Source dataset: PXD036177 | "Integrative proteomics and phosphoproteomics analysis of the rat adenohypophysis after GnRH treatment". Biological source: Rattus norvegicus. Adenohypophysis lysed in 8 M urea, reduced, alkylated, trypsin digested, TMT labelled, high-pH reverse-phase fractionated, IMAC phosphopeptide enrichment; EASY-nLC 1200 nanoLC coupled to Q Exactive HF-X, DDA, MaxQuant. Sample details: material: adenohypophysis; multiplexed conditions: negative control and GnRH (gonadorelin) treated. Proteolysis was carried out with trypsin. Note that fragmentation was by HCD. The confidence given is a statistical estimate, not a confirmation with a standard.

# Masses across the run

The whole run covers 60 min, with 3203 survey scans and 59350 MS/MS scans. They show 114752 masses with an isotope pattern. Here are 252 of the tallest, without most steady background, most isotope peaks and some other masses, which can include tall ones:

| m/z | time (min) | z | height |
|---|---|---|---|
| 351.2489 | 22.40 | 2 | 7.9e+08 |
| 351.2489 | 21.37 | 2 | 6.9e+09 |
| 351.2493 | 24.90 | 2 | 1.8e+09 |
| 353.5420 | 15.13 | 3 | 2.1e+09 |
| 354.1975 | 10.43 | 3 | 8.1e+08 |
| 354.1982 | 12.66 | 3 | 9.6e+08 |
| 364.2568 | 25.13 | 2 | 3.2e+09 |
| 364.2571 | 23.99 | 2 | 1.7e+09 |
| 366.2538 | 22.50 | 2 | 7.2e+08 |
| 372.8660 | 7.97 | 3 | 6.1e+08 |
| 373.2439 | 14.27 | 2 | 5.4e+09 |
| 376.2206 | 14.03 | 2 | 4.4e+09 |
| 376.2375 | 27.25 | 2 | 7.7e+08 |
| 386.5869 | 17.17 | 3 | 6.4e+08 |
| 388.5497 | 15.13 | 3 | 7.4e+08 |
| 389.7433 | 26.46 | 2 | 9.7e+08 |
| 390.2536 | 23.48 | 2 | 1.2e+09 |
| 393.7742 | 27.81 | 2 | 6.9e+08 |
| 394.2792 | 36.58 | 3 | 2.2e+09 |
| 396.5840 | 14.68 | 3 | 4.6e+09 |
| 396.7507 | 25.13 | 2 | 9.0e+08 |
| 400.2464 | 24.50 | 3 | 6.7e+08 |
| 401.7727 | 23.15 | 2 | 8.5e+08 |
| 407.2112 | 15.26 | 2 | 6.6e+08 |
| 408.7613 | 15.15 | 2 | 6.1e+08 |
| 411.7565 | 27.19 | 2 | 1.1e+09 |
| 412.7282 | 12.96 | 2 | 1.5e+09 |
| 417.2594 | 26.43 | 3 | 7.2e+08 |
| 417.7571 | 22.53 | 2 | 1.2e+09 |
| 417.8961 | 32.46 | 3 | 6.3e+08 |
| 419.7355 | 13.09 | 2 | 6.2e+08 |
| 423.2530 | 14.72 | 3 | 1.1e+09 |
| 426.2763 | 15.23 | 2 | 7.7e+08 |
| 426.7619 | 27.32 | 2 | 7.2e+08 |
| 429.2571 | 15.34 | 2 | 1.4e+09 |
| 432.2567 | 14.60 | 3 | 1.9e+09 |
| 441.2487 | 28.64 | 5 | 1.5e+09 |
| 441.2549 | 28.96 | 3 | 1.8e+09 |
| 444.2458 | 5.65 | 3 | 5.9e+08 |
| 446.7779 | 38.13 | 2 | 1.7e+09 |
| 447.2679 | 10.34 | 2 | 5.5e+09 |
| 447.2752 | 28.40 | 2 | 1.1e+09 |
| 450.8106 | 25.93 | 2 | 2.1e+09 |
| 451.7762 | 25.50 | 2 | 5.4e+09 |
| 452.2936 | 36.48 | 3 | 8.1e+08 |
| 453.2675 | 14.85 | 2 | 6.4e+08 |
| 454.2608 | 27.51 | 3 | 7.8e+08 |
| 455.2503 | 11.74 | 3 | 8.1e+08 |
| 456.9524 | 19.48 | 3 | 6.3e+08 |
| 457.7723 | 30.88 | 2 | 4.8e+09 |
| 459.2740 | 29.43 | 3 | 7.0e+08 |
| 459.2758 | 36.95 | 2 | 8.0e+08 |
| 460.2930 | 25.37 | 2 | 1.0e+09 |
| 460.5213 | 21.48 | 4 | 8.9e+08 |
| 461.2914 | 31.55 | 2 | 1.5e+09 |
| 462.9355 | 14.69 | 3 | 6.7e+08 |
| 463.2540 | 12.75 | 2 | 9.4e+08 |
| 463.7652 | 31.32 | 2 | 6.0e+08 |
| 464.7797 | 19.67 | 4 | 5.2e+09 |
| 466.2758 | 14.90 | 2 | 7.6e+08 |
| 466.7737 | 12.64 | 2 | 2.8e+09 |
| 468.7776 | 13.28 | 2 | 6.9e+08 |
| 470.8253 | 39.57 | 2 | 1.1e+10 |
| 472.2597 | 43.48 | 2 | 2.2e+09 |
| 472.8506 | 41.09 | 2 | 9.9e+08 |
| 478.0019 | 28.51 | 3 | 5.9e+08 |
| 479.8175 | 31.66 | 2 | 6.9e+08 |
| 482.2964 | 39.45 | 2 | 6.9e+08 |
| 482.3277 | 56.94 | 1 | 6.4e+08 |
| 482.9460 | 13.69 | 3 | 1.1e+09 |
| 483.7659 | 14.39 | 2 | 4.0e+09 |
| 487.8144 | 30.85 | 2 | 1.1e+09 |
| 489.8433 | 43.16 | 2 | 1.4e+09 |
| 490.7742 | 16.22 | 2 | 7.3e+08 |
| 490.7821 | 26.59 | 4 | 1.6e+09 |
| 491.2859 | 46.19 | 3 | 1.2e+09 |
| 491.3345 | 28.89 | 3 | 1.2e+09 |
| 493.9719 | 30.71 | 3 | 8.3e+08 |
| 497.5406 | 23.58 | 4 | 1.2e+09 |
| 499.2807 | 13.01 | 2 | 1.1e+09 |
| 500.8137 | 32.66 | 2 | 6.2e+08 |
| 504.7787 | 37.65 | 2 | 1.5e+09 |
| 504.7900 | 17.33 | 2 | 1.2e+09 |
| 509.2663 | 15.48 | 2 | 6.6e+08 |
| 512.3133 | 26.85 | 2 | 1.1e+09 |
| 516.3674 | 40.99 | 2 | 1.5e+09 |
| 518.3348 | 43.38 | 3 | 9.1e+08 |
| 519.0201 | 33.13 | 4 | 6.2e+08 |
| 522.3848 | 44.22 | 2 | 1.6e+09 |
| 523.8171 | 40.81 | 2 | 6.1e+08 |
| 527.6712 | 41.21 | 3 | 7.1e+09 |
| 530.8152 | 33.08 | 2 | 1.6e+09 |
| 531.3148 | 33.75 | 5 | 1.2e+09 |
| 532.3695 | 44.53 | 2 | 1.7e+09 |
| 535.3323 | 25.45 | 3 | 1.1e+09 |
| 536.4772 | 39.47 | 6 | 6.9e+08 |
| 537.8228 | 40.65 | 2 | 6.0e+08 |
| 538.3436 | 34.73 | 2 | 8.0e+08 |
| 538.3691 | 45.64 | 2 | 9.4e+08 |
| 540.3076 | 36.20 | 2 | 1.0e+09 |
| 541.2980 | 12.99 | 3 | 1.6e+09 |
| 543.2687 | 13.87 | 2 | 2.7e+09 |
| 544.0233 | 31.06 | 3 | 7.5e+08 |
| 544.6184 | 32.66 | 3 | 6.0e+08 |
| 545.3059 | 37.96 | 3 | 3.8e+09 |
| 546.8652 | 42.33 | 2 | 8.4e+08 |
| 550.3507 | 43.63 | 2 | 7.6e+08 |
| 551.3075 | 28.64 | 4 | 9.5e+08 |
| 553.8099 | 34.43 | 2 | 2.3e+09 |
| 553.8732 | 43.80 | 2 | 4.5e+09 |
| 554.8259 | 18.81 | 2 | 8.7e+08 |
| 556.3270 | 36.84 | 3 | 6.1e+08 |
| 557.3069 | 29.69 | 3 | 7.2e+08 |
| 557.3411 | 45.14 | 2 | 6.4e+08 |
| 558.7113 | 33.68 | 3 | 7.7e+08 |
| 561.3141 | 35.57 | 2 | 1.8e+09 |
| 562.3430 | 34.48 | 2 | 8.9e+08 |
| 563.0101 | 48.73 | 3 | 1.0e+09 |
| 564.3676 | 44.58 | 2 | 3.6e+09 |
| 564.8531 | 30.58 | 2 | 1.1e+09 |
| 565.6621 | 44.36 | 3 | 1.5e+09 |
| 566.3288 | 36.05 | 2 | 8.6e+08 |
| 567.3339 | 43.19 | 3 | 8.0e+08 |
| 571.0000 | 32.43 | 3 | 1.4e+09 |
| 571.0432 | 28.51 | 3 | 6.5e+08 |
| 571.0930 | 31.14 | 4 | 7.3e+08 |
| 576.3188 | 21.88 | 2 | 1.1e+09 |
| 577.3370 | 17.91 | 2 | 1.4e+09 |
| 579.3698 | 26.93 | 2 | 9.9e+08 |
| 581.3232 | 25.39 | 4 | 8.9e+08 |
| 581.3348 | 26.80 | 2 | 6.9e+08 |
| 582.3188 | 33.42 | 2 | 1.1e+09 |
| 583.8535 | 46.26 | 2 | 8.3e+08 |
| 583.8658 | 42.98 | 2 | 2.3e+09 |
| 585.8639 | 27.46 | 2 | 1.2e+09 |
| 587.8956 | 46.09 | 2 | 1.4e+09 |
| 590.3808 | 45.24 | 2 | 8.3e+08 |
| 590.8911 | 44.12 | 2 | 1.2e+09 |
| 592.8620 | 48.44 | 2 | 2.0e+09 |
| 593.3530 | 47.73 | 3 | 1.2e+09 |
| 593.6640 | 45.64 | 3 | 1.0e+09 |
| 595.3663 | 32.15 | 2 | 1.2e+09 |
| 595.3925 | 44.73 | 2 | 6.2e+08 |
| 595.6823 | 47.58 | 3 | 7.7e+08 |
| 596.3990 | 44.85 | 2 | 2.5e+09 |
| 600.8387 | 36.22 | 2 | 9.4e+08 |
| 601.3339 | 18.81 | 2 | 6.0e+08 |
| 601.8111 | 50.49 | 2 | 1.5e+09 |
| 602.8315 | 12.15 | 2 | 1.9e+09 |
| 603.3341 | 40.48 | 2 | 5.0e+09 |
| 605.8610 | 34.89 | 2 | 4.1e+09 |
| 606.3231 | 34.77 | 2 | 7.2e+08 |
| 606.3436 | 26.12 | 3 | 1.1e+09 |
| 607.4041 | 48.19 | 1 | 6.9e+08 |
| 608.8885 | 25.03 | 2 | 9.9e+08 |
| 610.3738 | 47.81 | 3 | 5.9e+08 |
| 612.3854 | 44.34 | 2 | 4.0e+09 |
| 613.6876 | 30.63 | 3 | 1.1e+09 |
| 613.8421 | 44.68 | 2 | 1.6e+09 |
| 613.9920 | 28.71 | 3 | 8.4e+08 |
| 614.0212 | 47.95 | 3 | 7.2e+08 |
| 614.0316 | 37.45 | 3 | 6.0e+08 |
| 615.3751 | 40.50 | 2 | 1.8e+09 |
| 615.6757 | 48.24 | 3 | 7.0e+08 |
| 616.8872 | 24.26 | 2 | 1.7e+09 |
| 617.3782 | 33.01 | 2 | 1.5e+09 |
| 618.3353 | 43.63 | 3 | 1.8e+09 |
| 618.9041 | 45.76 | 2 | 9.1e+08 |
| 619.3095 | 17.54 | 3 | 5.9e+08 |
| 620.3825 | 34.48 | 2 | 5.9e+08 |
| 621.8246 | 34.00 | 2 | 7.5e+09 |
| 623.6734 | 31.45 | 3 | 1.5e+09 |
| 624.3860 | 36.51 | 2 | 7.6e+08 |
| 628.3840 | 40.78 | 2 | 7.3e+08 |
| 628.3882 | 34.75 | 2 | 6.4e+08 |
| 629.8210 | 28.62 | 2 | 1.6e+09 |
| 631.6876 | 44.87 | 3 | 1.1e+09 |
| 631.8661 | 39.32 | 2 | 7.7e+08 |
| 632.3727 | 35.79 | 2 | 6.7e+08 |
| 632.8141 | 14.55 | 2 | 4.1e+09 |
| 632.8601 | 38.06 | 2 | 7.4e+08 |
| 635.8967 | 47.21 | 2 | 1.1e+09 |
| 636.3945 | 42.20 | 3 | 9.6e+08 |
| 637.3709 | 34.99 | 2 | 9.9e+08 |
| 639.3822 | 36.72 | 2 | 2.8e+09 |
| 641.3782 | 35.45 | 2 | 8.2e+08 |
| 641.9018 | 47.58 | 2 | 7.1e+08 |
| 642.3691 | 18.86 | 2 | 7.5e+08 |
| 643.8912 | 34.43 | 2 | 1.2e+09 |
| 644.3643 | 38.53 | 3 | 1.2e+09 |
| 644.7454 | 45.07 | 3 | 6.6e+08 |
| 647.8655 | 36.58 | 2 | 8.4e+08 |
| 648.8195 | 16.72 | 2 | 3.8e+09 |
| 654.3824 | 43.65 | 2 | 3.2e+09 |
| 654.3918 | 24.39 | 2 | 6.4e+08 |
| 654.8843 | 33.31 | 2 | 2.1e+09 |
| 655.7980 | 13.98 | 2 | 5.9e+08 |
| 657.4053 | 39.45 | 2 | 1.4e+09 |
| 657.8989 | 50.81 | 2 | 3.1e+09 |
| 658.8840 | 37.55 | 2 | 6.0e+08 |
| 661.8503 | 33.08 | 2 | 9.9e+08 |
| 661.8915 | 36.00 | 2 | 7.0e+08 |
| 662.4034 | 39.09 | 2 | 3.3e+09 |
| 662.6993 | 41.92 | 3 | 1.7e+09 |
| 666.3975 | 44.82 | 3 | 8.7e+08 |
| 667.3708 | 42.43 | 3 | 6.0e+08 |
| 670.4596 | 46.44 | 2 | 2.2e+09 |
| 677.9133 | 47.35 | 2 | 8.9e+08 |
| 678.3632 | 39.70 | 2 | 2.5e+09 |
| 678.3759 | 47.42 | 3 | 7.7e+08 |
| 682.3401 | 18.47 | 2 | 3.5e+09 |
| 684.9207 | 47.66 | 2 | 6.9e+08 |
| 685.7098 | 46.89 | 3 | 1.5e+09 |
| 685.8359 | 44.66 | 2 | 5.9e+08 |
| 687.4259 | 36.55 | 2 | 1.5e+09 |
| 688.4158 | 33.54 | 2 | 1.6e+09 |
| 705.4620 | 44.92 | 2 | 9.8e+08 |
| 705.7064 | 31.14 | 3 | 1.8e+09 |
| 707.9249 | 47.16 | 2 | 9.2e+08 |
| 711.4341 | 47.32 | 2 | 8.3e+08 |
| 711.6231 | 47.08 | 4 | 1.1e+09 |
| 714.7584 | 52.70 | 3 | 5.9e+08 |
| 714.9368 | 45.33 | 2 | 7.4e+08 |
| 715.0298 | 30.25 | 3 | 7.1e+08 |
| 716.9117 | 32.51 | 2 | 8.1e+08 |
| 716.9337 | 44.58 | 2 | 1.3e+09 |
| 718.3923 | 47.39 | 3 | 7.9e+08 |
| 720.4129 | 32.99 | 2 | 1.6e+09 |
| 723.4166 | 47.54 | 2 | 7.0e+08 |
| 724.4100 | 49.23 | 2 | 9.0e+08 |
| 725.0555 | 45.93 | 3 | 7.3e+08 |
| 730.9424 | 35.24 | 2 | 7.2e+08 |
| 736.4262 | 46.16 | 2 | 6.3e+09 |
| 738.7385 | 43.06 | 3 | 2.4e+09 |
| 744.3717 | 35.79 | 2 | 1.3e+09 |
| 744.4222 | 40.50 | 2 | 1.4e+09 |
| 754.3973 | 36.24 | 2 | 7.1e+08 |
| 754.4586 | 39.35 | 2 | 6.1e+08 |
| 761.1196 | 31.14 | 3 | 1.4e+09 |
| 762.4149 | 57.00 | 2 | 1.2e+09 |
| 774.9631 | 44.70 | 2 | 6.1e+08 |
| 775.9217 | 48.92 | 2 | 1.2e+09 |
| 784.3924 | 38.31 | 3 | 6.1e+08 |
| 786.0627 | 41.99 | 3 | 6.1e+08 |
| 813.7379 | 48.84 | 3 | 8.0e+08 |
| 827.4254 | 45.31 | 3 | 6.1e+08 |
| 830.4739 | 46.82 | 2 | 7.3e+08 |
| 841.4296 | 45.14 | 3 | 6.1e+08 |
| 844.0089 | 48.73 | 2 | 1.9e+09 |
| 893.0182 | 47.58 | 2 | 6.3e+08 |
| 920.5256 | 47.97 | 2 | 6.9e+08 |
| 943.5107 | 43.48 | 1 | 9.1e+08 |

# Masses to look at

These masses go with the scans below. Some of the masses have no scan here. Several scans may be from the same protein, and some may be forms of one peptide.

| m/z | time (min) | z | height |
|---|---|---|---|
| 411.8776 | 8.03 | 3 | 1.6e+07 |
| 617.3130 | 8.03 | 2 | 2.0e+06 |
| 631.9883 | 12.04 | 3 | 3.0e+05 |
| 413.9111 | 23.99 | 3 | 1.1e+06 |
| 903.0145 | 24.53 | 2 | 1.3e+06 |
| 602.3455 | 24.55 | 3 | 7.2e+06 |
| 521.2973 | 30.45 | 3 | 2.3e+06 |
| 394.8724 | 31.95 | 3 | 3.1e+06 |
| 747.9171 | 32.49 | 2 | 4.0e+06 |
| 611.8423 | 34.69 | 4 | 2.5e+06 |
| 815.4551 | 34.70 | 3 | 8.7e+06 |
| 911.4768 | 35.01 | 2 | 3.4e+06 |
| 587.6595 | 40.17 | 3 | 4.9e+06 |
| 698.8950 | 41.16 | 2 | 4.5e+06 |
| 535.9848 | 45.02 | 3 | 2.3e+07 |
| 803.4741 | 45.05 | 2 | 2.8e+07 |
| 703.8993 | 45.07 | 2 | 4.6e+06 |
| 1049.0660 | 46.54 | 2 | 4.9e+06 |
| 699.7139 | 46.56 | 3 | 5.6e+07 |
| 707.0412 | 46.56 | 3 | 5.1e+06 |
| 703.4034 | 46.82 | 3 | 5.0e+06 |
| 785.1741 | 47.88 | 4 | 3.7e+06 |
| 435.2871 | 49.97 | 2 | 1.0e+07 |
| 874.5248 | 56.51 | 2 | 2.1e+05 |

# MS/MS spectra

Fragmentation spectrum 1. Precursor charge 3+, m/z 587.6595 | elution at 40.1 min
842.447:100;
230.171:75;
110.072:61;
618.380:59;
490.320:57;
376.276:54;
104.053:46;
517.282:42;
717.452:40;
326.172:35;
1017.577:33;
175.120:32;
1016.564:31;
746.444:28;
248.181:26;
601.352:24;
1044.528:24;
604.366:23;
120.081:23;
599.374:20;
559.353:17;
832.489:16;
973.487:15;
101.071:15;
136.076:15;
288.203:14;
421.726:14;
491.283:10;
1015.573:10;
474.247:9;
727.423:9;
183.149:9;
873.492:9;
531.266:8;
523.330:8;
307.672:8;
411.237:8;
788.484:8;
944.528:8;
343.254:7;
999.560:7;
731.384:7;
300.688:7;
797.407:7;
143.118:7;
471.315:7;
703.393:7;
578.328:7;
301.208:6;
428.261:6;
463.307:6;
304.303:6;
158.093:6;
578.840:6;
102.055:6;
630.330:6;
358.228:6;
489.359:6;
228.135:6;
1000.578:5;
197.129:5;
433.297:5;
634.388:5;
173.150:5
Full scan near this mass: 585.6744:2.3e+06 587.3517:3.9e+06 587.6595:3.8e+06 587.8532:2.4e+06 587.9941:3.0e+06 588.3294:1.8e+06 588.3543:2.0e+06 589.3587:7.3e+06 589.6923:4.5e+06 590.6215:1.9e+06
First choice: [TMT6plex]-GETPLDMAVQNK[TMT6plex] (near certain, 99%)
Source protein: Palmitoyltransferase (Zdhhc13, Q2TGJ6)
Fragment ions: 101.071 is Imm-Q; 102.055 is Imm-E; 104.053 is Imm-M; 230.171 is cleaved tag; 326.172 is PLD internal; 376.276 is y1+; 490.320 is y2+; 517.282 is b3+; 601.352 is y3-NH3+; 618.380 is y3+; 717.452 is y4+; 727.423 is b5+; 788.484 is y5+; 842.447 is b6+; 973.487 is b7+; 1044.528 is b8+

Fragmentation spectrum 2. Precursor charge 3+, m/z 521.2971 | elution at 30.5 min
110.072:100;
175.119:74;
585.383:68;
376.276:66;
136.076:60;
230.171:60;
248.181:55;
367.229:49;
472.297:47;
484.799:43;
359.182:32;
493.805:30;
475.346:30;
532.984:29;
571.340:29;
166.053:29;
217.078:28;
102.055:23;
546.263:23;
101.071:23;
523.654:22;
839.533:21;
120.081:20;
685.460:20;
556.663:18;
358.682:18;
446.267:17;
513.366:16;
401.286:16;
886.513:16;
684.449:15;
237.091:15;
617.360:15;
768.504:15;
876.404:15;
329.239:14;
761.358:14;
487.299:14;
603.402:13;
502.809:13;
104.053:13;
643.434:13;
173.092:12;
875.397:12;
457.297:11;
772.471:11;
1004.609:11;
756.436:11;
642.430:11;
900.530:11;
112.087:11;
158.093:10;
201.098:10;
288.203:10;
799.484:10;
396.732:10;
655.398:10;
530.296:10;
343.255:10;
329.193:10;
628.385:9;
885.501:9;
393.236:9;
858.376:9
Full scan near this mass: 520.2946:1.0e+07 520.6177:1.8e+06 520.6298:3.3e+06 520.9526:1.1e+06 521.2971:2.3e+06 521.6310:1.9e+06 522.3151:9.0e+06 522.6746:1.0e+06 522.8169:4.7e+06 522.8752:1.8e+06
First choice: [TMT6plex]-VQPTHVIHLAAM[Oxidation] (near certain, 99%)
Source protein: GDP-L-fucose synthase (Gfus, G3V762)
Fragment ions: 101.071 is Imm-Q; 102.055 is y1-CH4SO+; 104.053 is Imm-M; 110.072 is Imm-H; 166.053 is y1+; 173.092 is y2-CH4SO+; 230.171 is cleaved tag; 237.091 is y2+; 329.239 is b1+; 396.732 is b5++; 446.267 is b6++; 457.297 is b2+; 493.805 is b7-H2O++; 502.809 is b7++; 571.340 is b8++; 655.398 is b4+; 1004.609 is b7+

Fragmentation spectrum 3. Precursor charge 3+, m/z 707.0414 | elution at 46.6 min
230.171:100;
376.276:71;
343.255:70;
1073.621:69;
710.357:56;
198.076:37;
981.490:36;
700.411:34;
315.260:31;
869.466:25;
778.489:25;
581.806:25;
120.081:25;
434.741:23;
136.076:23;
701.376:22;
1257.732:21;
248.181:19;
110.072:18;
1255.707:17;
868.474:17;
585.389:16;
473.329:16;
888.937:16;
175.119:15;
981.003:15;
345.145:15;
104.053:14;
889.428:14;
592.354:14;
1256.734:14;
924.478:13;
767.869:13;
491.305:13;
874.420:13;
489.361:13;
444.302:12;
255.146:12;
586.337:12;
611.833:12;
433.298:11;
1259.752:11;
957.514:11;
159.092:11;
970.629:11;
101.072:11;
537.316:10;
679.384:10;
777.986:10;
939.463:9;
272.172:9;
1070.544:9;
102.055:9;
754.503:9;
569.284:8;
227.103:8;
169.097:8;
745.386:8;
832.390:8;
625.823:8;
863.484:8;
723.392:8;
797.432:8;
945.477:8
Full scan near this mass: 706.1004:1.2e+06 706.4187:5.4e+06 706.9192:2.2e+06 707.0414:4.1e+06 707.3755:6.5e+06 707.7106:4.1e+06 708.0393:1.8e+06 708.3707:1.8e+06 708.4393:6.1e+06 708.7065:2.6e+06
First choice: none found

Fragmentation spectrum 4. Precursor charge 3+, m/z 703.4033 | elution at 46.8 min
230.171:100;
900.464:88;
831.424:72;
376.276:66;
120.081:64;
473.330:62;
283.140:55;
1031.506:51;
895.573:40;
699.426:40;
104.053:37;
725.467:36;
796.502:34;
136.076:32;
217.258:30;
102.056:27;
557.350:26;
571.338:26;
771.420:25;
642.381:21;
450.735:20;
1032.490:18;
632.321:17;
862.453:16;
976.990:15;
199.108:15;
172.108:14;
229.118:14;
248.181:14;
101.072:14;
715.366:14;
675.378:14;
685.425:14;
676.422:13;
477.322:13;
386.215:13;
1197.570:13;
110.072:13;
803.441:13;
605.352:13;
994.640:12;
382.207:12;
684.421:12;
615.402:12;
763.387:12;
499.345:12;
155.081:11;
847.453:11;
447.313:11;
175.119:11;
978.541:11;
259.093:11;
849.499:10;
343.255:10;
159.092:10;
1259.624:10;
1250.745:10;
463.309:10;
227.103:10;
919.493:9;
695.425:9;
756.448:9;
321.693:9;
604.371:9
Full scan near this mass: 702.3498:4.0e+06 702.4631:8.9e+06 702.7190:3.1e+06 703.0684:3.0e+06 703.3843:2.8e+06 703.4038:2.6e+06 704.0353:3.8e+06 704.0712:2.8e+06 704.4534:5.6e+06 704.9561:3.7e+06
First choice: [TMT6plex]-ELC[Carbamidomethyl]AQPGQVVAPGALLVR at M+1 (very likely, 90%)
Source protein: RNA polymerase II subunit A C-terminal domain phosphatase (Ctdp1, A0A0G2K0J7)
Fragment ions: 101.072 is Imm-Q; 102.056 is Imm-E; 175.119 is y1+; 230.171 is cleaved tag; 632.321 is b3+; 725.467 is y7+; 796.502 is y8+; 831.424 is b5+; 895.573 is y9+; 994.640 is y10+

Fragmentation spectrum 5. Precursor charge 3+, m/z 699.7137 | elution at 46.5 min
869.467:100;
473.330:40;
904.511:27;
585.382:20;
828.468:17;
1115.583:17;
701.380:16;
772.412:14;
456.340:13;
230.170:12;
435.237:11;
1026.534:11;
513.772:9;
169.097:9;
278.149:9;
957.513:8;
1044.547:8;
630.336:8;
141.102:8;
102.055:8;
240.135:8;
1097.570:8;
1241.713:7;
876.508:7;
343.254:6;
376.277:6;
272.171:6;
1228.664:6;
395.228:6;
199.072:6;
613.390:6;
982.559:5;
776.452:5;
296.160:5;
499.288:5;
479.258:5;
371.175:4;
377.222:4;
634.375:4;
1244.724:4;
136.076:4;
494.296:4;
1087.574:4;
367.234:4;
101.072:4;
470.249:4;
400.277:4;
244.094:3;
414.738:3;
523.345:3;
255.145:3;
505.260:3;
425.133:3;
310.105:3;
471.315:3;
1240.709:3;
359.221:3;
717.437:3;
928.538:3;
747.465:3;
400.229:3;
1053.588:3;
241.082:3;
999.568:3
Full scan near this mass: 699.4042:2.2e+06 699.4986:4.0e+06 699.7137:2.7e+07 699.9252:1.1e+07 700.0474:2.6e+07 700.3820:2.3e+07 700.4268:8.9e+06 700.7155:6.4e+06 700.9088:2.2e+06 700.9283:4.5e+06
First choice: [TMT6plex]-ILEDQESALPAAMVQPR (near certain, 99%)
Source protein: 6-phosphogluconolactonase (Pgls, P85971)
Fragment ions: 101.072 is Imm-Q; 102.055 is Imm-E; 141.102 is PA-CO internal; 169.097 is PA internal; 230.170 is cleaved tag; 240.135 is PAA internal; 244.094 is DQ internal; 255.145 is y2-NH3+; 272.171 is y2+; 343.254 is b1+; 371.175 is PAAM internal; 400.229 is y3+; 435.237 is y8++; 456.340 is b2+; 585.382 is b3+; 630.336 is y5+; 701.380 is y6+; 772.412 is y7+; 828.468 is b5+; 869.467 is y8+; 957.513 is b6+; 982.559 is y9+; 1026.534 is b7-H2O+; 1044.547 is b7+; 1053.588 is y10+; 1097.570 is b8-H2O+; 1115.583 is b8+; 1228.664 is b9+
Probable second peptide in the scan: [TMT6plex]-GIAYIEFK[TMT6plex], 2+, precursor 699.93. Ions: 376.277 is y1+; 400.277 is b2+; 471.315 is b3+; 523.345 is y2+; 634.375 is b4+; 747.465 is b5+; 876.508 is b6+; 928.538 is y5+; 999.568 is y6+

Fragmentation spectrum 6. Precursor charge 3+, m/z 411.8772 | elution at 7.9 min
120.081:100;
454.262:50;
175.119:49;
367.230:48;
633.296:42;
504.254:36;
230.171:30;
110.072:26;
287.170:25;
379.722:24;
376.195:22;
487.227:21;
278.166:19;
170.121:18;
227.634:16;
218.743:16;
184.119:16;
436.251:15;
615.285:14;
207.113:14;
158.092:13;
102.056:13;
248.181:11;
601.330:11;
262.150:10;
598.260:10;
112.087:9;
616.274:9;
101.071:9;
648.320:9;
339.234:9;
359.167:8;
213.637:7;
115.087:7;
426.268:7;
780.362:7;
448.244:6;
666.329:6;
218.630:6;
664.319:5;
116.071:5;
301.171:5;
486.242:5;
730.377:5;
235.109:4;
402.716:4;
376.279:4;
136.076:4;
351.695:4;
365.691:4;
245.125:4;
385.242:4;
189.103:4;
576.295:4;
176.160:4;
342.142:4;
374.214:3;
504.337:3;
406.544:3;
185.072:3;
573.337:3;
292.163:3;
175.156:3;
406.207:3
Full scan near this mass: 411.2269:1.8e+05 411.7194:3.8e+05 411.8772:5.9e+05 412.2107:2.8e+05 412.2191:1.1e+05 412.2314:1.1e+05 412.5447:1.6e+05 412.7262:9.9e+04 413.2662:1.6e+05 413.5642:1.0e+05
First choice: [TMT6plex]-HSFEQNSR (near certain, 99%)
Source protein: Protein transport protein sec16 (Sec16a, A0A8I5ZTA3)
Fragment ions: 101.071 is Imm-Q; 102.056 is Imm-E; 110.072 is Imm-H; 112.087 is Imm-R-NH3; 120.081 is Imm-F; 158.092 is y1-NH3+; 175.119 is y1+; 184.119 is b1++; 207.113 is SF-CO internal; 218.630 is b2-H2O++; 227.634 is b2++; 230.171 is cleaved tag; 235.109 is SF internal; 245.125 is y2-NH3+; 262.150 is y2+; 292.163 is b3-H2O++; 301.171 is b3++; 339.234 is a1+; 359.167 is y3-NH3+; 365.691 is b4++; 367.230 is b1+; 376.195 is y3+; 406.207 is p-NH3+++; 406.544 is p-NH3+++ iso1; 426.268 is a2+; 436.251 is b2-H2O+; 454.262 is b2+; 486.242 is y4-H2O+; 487.227 is y4-NH3+; 504.254 is y4+; 573.337 is a3+; 601.330 is b3+; 615.285 is y5-H2O+; 616.274 is y5-NH3+; 633.296 is y5+; 730.377 is b4+; 780.362 is y6+

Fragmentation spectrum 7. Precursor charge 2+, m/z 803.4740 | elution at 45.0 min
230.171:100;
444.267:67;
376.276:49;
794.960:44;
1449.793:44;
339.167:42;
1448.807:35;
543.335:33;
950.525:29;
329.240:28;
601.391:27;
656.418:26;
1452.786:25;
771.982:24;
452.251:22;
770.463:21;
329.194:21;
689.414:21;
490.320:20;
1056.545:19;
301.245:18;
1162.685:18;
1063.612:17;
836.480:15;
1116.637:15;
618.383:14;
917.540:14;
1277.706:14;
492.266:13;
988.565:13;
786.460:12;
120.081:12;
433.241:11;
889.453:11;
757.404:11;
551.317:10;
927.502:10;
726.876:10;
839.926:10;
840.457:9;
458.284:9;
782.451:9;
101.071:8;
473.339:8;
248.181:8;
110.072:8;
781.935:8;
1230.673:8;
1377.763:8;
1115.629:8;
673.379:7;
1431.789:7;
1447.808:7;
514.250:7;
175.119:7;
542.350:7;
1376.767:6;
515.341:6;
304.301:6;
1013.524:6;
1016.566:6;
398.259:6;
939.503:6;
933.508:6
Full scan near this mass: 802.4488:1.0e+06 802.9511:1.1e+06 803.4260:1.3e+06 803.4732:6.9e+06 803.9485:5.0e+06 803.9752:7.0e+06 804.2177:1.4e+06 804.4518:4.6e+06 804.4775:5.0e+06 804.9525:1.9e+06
First choice: [TMT6plex]-VDVINFAQNK[TMT6plex] (near certain, 99%)
Source protein: Protein transport protein sec16 (Sec16a, A0A8I5ZTA3)
Fragment ions: 101.071 is Imm-Q; 120.081 is Imm-F; 230.171 is cleaved tag; 301.245 is a1+; 329.240 is b1+; 376.276 is y1+; 444.267 is b2+; 490.320 is y2+; 515.341 is a3+; 543.335 is b3+; 618.383 is y3+; 656.418 is b4+; 689.414 is y4+; 770.463 is b5+; 794.960 is p-NH3++; 836.480 is y5+; 917.540 is b6+; 933.508 is y6-NH3+; 950.525 is y6+; 988.565 is b7+; 1063.612 is y7+; 1116.637 is b8+; 1162.685 is y8+; 1230.673 is b9+; 1277.706 is y9+

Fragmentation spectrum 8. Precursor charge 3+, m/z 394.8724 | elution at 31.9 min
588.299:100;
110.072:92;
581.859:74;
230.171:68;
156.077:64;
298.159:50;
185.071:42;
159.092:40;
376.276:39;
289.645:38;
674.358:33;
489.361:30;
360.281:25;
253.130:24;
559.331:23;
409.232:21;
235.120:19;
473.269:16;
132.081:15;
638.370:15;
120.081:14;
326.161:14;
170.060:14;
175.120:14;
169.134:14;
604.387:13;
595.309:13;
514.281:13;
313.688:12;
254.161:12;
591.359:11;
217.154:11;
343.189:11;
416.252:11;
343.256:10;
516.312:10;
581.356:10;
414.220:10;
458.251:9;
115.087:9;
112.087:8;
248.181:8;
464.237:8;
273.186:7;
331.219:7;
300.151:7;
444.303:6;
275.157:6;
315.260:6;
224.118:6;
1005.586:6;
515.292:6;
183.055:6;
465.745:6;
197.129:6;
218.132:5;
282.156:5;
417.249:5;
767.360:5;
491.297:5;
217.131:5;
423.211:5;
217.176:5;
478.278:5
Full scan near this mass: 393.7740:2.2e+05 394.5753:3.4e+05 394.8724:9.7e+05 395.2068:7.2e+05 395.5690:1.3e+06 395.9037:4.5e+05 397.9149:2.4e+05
First choice: [TMT6plex]-WGDWRPH (near certain, 99%)
Source protein: Protein transport protein sec16 (Sec16a, A0A8I5ZTA3)
Fragment ions: 110.072 is Imm-H; 112.087 is Imm-R-NH3; 156.077 is y1+; 159.092 is Imm-W; 230.171 is cleaved tag; 235.120 is y2-H2O+; 253.130 is y2+; 289.645 is y4-NH3++; 298.159 is y4++; 409.232 is y3+; 416.252 is b1+; 465.745 is b5++; 473.269 is b2+; 588.299 is b3+; 595.309 is y4+; 767.360 is y6+

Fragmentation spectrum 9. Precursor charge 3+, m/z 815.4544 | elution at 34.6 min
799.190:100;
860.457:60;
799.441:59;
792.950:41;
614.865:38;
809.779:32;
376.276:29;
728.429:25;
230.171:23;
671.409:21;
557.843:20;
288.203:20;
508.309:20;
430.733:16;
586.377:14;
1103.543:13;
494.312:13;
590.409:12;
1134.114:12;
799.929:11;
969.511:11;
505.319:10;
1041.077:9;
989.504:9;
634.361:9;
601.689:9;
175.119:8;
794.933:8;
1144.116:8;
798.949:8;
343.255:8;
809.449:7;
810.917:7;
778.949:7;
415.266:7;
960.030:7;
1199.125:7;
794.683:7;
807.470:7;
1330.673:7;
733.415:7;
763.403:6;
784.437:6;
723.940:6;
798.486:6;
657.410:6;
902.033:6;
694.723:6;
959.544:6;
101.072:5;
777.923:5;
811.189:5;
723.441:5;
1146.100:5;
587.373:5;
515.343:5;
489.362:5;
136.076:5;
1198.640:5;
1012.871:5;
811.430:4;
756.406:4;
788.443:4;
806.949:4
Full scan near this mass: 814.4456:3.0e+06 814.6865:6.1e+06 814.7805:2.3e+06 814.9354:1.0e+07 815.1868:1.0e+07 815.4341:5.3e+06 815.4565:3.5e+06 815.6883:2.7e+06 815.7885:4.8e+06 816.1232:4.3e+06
First choice: [TMT6plex]-K[TMT6plex]NQWVNLNEPEEEK[TMT6plex] (near certain, 99%)
Source protein: Protein transport protein sec16 (Sec16a, A0A8I5ZTA3)
Fragment ions: 101.072 is Imm-Q; 230.171 is cleaved tag; 376.276 is y1+; 415.266 is b3++; 430.733 is y5++; 505.319 is y2+; 508.309 is b4++; 557.843 is b5++; 614.865 is b6++; 634.361 is y3+; 671.409 is b7++; 728.429 is b8++; 763.403 is y4+; 784.437 is b9-NH3++; 792.950 is b9++; 809.449 is p-H2O+++; 809.779 is p-NH3+++; 860.457 is y5+; 989.504 is y6+; 1103.543 is y7+; 1330.673 is y9+

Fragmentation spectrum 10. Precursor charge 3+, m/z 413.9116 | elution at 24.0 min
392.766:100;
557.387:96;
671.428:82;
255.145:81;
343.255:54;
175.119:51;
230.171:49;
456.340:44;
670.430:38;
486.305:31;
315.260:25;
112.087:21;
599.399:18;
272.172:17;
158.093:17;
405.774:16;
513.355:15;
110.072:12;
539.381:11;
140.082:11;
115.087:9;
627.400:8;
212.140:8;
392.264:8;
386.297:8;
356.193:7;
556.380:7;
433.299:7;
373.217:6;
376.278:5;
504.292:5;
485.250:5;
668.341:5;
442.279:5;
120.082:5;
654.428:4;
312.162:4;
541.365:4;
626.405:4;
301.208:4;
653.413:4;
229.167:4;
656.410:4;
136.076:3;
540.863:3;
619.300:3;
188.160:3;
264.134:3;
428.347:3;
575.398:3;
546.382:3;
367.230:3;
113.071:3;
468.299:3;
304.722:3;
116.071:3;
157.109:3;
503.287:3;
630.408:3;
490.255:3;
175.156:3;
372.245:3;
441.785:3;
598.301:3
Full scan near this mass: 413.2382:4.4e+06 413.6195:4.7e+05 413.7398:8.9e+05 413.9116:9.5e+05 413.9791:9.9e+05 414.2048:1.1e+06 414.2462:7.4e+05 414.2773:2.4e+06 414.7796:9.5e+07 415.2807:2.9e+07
First choice: [TMT6plex]-HC[Carbamidomethyl]ALLLQR (very likely, 90%)
Source protein: Tetratricopeptide repeat domain 21B (Ttc21b, A0A8I6GBB8)
Fragment ions: 110.072 is Imm-H; 112.087 is Imm-R-NH3; 157.109 is y1-H2O+; 158.093 is y1-NH3+; 175.119 is y1+; 230.171 is cleaved tag; 264.134 is b2++; 356.193 is b4++; 367.230 is b1+; 598.301 is b3+

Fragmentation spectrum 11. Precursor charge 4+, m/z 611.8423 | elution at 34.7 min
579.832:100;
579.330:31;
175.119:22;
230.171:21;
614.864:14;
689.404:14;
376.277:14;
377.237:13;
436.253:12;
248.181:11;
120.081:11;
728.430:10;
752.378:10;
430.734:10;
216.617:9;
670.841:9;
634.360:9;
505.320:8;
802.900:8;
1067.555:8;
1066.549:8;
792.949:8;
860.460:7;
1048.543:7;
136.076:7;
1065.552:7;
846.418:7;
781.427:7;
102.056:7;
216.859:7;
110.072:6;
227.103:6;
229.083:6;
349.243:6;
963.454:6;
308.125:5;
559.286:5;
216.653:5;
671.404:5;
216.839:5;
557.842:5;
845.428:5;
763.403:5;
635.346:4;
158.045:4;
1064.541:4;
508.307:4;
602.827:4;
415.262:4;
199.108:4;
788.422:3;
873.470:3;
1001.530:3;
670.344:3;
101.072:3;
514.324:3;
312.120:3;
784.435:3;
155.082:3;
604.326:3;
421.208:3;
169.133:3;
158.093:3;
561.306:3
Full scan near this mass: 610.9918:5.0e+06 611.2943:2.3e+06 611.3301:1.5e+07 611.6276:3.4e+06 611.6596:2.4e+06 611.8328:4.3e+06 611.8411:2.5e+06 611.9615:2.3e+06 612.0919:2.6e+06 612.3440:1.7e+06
Same neutral mass as scan 9, in a different charge state and at about the same time. The peaks in common include scan 9's b8++, b9++, y1+, y2+, y3+, y4+, y5+ and y5++.
First choice: [TMT6plex]-K[TMT6plex]NQWVNLNEPEEEK[TMT6plex] (near certain, 99%)
Source protein: Protein transport protein sec16 (Sec16a, A0A8I5ZTA3)
Fragment ions: 101.072 is Imm-Q; 102.056 is Imm-E; 230.171 is cleaved tag; 376.277 is y1+; 415.262 is b3++; 430.734 is y5++; 505.320 is y2+; 508.307 is b4++; 557.842 is b5++; 614.864 is b6++; 634.360 is y3+; 671.404 is b7++; 728.430 is b8++; 763.403 is y4+; 784.435 is b9-NH3++; 792.949 is b9++; 860.460 is y5+

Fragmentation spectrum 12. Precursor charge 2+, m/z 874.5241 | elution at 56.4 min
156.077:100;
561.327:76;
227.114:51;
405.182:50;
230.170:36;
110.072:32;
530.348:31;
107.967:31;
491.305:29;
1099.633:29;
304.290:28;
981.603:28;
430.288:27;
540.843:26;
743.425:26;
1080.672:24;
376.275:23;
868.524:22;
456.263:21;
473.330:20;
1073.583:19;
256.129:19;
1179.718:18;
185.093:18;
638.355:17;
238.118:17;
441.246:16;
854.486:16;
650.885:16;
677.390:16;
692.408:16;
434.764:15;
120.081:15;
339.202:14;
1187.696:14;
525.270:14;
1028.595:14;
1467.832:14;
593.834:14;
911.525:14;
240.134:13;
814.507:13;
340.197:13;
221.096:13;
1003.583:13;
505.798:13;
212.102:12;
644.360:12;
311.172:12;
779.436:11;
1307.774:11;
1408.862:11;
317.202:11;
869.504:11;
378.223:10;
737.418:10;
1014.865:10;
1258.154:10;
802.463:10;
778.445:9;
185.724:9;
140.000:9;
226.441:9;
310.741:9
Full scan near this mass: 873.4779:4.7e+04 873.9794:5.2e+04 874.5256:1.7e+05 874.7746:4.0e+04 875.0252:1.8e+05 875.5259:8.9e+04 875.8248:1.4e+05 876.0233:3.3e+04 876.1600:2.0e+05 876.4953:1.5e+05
First choice: [TMT6plex]-SLMPPLLVVQTLAH (near certain, 99%)
Source protein: Vacuolar protein sorting-associated protein 11 homolog (Vps11, D3ZTB4)
Fragment ions: 110.072 is Imm-H; 156.077 is y1+; 227.114 is y2+; 230.170 is cleaved tag; 317.202 is b1+; 340.197 is y3+; 430.288 is b2+; 441.246 is y4+; 561.327 is b3+; 650.885 is y12-H2O++; 737.418 is b5-H2O+; 868.524 is b6+; 981.603 is b7+; 1080.672 is b8+; 1187.696 is y11+; 1408.862 is b11+

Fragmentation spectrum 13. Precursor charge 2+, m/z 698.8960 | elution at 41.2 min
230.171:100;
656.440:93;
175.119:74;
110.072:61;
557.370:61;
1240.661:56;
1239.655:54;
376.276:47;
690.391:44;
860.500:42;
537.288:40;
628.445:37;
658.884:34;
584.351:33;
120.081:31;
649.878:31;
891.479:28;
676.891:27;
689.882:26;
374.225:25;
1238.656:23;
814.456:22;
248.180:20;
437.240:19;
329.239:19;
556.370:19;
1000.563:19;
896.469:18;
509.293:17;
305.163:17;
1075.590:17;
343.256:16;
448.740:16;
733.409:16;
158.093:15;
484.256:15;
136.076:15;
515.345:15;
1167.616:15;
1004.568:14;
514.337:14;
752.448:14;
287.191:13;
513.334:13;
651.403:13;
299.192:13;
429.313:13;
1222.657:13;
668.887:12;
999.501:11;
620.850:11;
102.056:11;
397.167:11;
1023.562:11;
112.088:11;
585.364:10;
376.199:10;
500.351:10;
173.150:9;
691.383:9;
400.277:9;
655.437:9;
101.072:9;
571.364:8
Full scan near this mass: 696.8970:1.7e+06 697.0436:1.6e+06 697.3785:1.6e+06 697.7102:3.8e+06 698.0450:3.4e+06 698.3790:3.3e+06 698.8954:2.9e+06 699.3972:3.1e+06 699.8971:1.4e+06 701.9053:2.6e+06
First choice: [TMT6plex]-GSYPVTGLAFR (near certain, 99%)
Source protein: Vacuolar protein sorting-associated protein 11 homolog (Vps11, D3ZTB4)
Fragment ions: 112.088 is Imm-R-NH3; 120.081 is Imm-F; 136.076 is Imm-Y; 158.093 is y1-NH3+; 175.119 is y1+; 230.171 is cleaved tag; 287.191 is b1+; 305.163 is y2-NH3+; 374.225 is b2+; 376.199 is y3-NH3+; 509.293 is a3+; 537.288 is b3+; 689.882 is p-H2O++; 733.409 is b5+; 860.500 is y8+; 891.479 is b7+; 1004.568 is b8+; 1023.562 is y9+; 1075.590 is b9+; 1222.657 is b10+

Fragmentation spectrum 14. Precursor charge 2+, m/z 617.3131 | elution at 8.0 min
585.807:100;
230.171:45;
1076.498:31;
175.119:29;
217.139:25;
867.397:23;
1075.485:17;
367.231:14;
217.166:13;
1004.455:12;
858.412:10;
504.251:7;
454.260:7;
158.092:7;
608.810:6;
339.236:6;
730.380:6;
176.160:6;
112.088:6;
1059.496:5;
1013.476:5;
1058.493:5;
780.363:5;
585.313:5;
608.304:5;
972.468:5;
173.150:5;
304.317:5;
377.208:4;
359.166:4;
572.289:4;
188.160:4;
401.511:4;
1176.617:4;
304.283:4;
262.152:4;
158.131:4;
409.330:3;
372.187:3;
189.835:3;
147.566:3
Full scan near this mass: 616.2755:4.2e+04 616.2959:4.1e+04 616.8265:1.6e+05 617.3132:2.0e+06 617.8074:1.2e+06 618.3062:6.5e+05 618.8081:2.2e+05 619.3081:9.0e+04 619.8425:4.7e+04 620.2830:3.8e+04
The same neutral mass as scan 6, in a different charge state and at about the same time. Recurring here: scan 6's b1+, b2+, b4+, y1+, y2+, y4+ and y6+.
First choice: [TMT6plex]-HSFEQNSR (near certain, 98%)
Source protein: Protein transport protein sec16 (Sec16a, A0A8I5ZTA3)
Fragment ions: 112.088 is Imm-R-NH3; 158.092 is y1-NH3+; 175.119 is y1+; 230.171 is cleaved tag; 262.152 is y2+; 339.236 is a1+; 359.166 is y3-NH3+; 367.231 is b1+; 454.260 is b2+; 504.251 is y4+; 608.304 is p-H2O++; 608.810 is p-NH3++; 730.380 is b4+; 780.363 is y6+; 867.397 is y7+; 972.468 is b6+; 1059.496 is b7+

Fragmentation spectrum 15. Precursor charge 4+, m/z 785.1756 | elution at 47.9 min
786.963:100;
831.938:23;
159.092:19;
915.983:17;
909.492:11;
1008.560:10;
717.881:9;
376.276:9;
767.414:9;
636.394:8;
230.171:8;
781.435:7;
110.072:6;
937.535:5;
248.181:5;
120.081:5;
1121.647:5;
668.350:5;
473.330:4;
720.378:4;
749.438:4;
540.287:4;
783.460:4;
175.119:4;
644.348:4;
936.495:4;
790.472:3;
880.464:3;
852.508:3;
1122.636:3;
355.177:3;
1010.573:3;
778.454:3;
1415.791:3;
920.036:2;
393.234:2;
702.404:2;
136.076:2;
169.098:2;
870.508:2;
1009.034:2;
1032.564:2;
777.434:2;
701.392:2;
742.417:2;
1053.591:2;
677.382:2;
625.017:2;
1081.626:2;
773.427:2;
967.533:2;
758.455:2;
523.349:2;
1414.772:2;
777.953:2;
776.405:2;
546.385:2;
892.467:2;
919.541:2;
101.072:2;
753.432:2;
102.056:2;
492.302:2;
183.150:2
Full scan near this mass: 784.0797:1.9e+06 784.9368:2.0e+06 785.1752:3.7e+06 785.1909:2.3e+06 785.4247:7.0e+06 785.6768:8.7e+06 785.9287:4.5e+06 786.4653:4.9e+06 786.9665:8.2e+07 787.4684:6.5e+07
First choice: [TMT6plex]-EK[TMT6plex]PEEESFVEPAWLVQLQHVER (near certain, 99%)
Source protein: Protein transport protein sec16 (Sec16a, A0A8I5ZTA3)
Fragment ions: 101.072 is Imm-Q; 102.056 is Imm-E; 110.072 is Imm-H; 120.081 is Imm-F; 159.092 is Imm-W; 175.119 is y1+; 230.171 is cleaved tag; 355.177 is PAW internal; 540.287 is y4+; 644.348 is b7++; 668.350 is y5+; 717.881 is b8++; 767.414 is b9++; 781.435 is y6+; 831.938 is b10++; 880.464 is b11++; 892.467 is y7-NH3+; 909.492 is y7+; 915.983 is b12++; 1008.560 is y8+; 1121.647 is y9+

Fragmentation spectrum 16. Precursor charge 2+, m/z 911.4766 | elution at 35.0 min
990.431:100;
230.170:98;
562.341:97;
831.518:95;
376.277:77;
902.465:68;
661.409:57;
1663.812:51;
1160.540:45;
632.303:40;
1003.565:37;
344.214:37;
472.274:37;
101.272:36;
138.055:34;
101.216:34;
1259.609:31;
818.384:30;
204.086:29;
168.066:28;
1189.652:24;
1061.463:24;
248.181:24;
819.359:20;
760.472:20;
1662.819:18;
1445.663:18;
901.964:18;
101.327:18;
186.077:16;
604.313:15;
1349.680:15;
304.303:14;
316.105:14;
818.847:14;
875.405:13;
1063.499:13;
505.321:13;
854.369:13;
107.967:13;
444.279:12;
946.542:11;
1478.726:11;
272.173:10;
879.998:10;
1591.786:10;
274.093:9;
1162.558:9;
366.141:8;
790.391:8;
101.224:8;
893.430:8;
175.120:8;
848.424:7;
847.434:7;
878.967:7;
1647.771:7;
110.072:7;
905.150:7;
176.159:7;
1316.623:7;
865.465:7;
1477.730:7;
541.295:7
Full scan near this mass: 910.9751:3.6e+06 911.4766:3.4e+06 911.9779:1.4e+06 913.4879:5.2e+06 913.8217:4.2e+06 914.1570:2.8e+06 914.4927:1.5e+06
First choice: [TMT6plex]-NQC[Carbamidomethyl]WGDAVVGEK[TMT6plex] at M+1 (near certain, 99%)
Source protein: Protein transport protein sec16 (Sec16a, A0A8I5ZTA3)
Fragment ions: 230.170 is cleaved tag; 344.214 is b1+; 376.277 is y1+; 444.279 is a2+; 472.274 is b2+; 505.321 is y2+; 562.341 is y3+; 604.313 is a3+; 632.303 is b3+; 661.409 is y4+; 760.472 is y5+; 790.391 is a4+; 818.384 is b4+; 831.518 is y6+; 875.405 is b5+; 901.964 is p-H2O++; 902.465 is p-NH3++; 946.542 is y7+; 990.431 is b6+; 1003.565 is y8+; 1061.463 is b7+; 1160.540 is b8+; 1189.652 is y9+; 1259.609 is b9+; 1316.623 is b10+; 1349.680 is y10+; 1445.663 is b11+; 1477.730 is y11+; 1478.726 is y11+ iso1

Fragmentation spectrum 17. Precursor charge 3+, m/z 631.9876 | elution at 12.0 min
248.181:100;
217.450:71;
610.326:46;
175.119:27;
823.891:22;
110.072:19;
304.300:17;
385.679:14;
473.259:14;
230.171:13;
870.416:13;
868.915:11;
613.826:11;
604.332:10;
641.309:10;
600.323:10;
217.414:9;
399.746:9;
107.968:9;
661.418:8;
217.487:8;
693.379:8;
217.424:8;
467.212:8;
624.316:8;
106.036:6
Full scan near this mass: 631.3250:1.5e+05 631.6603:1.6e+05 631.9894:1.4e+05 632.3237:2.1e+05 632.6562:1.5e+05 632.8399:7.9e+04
First choice: none found

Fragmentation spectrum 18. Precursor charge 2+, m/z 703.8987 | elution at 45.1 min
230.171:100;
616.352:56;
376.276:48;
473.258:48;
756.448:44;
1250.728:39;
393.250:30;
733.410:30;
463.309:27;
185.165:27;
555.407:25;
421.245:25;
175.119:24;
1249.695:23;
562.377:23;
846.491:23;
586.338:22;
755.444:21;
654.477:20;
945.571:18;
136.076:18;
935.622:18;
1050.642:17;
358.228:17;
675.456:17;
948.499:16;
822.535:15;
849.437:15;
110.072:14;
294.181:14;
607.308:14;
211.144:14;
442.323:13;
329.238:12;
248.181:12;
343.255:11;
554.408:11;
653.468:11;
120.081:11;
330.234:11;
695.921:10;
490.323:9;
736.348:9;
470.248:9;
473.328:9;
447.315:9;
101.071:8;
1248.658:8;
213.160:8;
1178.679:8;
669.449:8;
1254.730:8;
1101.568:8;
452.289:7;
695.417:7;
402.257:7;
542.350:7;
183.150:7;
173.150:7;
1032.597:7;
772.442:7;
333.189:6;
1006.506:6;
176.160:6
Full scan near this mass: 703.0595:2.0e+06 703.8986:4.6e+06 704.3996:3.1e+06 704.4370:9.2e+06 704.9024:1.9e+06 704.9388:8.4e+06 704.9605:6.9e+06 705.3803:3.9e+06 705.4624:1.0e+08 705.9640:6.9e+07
First choice: [TMT6plex]-C[Carbamidomethyl]SSVLETIIR (toss-up, 60%) or [TMT6plex]-QDLSAESAK[TMT6plex] (long shot, 10%)
The fragments do not clearly separate these candidates.
Source protein: Tetratricopeptide repeat domain 21B (Ttc21b, A0A8I6GBB8), if the peptide is right
Fragment ions (best match): 175.119 is y1+; 230.171 is cleaved tag; 1006.506 is b7+; 1101.568 is b8-H2O+
Probable second peptide in the scan: [TMT6plex]-QDLFIVSK[TMT6plex], 2+, precursor 704.44. Ions: 376.276 is y1+; 463.309 is y2+; 473.258 is b2+; 562.377 is y3+; 586.338 is b3+; 675.456 is y4+; 733.410 is b4+; 846.491 is b5+; 1032.597 is b7+; 1050.642 is y7+

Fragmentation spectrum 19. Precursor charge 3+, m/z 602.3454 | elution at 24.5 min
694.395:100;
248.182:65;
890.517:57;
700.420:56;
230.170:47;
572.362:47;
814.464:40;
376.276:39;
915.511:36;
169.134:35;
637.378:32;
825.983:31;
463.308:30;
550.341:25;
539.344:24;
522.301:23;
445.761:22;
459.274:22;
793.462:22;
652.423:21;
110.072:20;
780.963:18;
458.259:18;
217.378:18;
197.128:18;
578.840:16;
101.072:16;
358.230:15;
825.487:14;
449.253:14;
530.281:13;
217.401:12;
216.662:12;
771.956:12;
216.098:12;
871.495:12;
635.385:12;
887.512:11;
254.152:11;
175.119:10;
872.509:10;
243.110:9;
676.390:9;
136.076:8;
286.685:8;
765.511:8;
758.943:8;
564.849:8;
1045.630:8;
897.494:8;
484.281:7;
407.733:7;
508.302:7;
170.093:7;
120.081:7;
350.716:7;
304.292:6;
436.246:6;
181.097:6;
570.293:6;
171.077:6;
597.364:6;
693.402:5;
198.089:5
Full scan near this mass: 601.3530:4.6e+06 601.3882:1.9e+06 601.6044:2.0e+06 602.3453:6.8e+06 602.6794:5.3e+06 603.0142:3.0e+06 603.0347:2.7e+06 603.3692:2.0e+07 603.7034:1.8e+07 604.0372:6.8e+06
First choice: [TMT6plex]-QTLQNTPVGSSSK[TMT6plex] (near certain, 99%)
Source protein: Protein transport protein sec16 (Sec16a, A0A8I5ZTA3)
Fragment ions: 101.072 is Imm-Q; 169.134 is PV-CO internal; 197.128 is PV internal; 198.089 is NT-H2O internal; 216.098 is NT internal; 230.170 is cleaved tag; 243.110 is QN internal; 254.152 is PVG internal; 358.230 is b1+; 376.276 is y1+; 445.761 is y7++; 459.274 is b2+; 463.308 is y2+; 550.341 is y3+; 572.362 is b3+; 637.378 is y4+; 676.390 is y5-H2O+; 694.395 is y5+; 700.420 is b4+; 793.462 is y6+; 814.464 is b5+; 872.509 is y7-H2O+; 887.512 is a6+; 890.517 is y7+; 897.494 is b6-H2O+; 915.511 is b6+

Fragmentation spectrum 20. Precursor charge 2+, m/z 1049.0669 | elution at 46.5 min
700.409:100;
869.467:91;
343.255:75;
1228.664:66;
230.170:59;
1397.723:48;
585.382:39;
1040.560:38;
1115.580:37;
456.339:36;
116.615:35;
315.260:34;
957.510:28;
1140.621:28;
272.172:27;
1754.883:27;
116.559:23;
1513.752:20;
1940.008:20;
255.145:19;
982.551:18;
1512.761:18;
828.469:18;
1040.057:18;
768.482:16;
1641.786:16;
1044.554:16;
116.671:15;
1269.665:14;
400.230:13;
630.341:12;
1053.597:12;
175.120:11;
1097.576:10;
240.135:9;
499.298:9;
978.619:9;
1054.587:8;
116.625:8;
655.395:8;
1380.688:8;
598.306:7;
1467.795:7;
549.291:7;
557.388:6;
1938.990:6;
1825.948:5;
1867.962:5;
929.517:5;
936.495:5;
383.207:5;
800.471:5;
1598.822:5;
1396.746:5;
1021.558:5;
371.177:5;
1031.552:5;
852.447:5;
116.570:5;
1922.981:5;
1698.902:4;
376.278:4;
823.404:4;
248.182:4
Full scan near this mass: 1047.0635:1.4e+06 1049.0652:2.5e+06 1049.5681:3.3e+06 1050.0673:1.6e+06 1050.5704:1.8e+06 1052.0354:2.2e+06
The same neutral mass as scan 5, at another charge and at about the same time. The peaks in common include scan 5's b8+, b9+, y2+, y3+, y5+, y8+, y9+ and y10+.
First choice: [TMT6plex]-ILEDQESALPAAMVQPR (near certain, 99%)
Source protein: 6-phosphogluconolactonase (Pgls, P85971)
Fragment ions: 175.120 is y1+; 230.170 is cleaved tag; 240.135 is PAA internal; 255.145 is y2-NH3+; 272.172 is y2+; 315.260 is a1+; 343.255 is b1+; 371.177 is PAAM internal; 383.207 is y3-NH3+; 400.230 is y3+; 456.339 is b2+; 499.298 is y4+; 557.388 is a3+; 585.382 is b3+; 598.306 is PAAMVQ internal; 630.341 is y5+; 700.409 is b4+; 800.471 is a5+; 828.469 is b5+; 852.447 is y8-NH3+; 869.467 is y8+; 929.517 is a6+; 957.510 is b6+; 982.551 is y9+; 1040.057 is p-H2O++; 1040.560 is p-NH3++; 1044.554 is b7+; 1053.597 is y10+; 1097.576 is b8-H2O+; 1115.580 is b8+; 1140.621 is y11+; 1228.664 is b9+; 1269.665 is y12+; 1380.688 is y13-NH3+; 1396.746 is b11+; 1397.723 is y13+; 1467.795 is b12+; 1512.761 is y14+; 1513.752 is y14+ iso1; 1598.822 is b13+; 1641.786 is y15+; 1754.883 is y16+; 1825.948 is b15+

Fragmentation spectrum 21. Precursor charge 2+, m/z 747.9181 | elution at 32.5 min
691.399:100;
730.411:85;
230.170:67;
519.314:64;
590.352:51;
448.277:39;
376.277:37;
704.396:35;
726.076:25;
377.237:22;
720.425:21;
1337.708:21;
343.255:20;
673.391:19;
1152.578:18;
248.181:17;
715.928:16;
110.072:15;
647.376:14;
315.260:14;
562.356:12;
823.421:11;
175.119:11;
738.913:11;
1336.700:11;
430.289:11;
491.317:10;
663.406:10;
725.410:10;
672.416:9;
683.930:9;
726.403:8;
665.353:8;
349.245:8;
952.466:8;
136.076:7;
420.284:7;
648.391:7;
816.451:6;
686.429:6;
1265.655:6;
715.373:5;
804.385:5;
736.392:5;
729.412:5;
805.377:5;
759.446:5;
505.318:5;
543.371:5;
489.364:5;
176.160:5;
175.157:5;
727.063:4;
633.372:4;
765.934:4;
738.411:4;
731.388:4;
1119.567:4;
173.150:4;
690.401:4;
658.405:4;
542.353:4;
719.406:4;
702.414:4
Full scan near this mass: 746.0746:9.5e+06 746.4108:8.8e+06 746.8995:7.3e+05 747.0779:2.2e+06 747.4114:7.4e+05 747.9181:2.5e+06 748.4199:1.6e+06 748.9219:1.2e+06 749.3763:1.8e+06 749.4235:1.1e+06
First choice: [TMT6plex]-ISIESAC[Carbamidomethyl]EK[TMT6plex] (near certain, 99%)
Source protein: Mediator of RNA polymerase II transcription subunit 17 (Med17, D4ABU0)
Fragment ions: 230.170 is cleaved tag; 315.260 is a1+; 343.255 is b1+; 376.277 is y1+; 430.289 is b2+; 505.318 is y2+; 543.371 is b3+; 665.353 is y3+; 672.416 is b4+; 736.392 is y4+; 738.913 is p-H2O++; 759.446 is b5+; 823.421 is y5+; 952.466 is y6+; 1119.567 is b8+; 1152.578 is y8+

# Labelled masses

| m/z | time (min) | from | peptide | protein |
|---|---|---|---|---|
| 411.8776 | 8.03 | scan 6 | [TMT6plex]-HSFEQNSR | Sec16a |
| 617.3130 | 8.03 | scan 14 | [TMT6plex]-HSFEQNSR | Sec16a |
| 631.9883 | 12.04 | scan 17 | unknown | - |
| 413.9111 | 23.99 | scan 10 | [TMT6plex]-HC[Carbamidomethyl]ALLLQR | Ttc21b |
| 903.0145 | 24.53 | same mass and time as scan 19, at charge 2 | [TMT6plex]-QTLQNTPVGSSSK[TMT6plex] | Sec16a |
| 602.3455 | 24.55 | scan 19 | [TMT6plex]-QTLQNTPVGSSSK[TMT6plex] | Sec16a |
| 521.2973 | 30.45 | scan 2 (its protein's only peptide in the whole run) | [TMT6plex]-VQPTHVIHLAAM[Oxidation] | Gfus (rests on one peptide) |
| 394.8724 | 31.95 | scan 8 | [TMT6plex]-WGDWRPH | Sec16a |
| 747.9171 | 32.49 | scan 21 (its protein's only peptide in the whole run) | [TMT6plex]-ISIESAC[Carbamidomethyl]EK[TMT6plex] | Med17 (rests on one peptide) |
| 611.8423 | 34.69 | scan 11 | [TMT6plex]-K[TMT6plex]NQWVNLNEPEEEK[TMT6plex] | Sec16a |
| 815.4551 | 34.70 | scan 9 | [TMT6plex]-K[TMT6plex]NQWVNLNEPEEEK[TMT6plex] | Sec16a |
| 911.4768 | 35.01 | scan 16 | [TMT6plex]-NQC[Carbamidomethyl]WGDAVVGEK[TMT6plex] at M+1 | Sec16a |
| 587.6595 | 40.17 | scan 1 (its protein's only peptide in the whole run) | [TMT6plex]-GETPLDMAVQNK[TMT6plex] | Zdhhc13 (rests on one peptide) |
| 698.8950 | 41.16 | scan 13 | [TMT6plex]-GSYPVTGLAFR | Vps11 |
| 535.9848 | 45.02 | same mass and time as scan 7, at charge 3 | [TMT6plex]-VDVINFAQNK[TMT6plex] | Sec16a |
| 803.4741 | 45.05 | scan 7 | [TMT6plex]-VDVINFAQNK[TMT6plex] | Sec16a |
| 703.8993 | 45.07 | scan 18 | [TMT6plex]-C[Carbamidomethyl]SSVLETIIR (uncertain) | Ttc21b, if the peptide is right |
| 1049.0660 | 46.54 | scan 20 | [TMT6plex]-ILEDQESALPAAMVQPR | Pgls |
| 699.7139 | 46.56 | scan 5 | [TMT6plex]-ILEDQESALPAAMVQPR | Pgls |
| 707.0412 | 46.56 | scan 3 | unknown | - |
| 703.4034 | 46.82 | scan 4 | [TMT6plex]-ELC[Carbamidomethyl]AQPGQVVAPGALLVR at M+1 | Ctdp1 |
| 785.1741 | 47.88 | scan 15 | [TMT6plex]-EK[TMT6plex]PEEESFVEPAWLVQLQHVER | Sec16a |
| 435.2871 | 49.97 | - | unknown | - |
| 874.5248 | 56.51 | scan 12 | [TMT6plex]-SLMPPLLVVQTLAH | Vps11 |

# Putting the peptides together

- Scans 6, 7, 8, 9, 11, 14, 15, 16 and 19: 7 peptides of Protein transport protein sec16 (Sec16a, A0A8I5ZTA3). These scans cover residues 60-72, 298-305, 870-881, 1512-1521, 1701-1707, 1867-1888 and 2145-2158 of its 2366 residues.
- Scans 12 and 13: 2 peptides of Vacuolar protein sorting-associated protein 11 homolog (Vps11, D3ZTB4). These scans cover residues 185-195 and 749-762 of its 941 residues.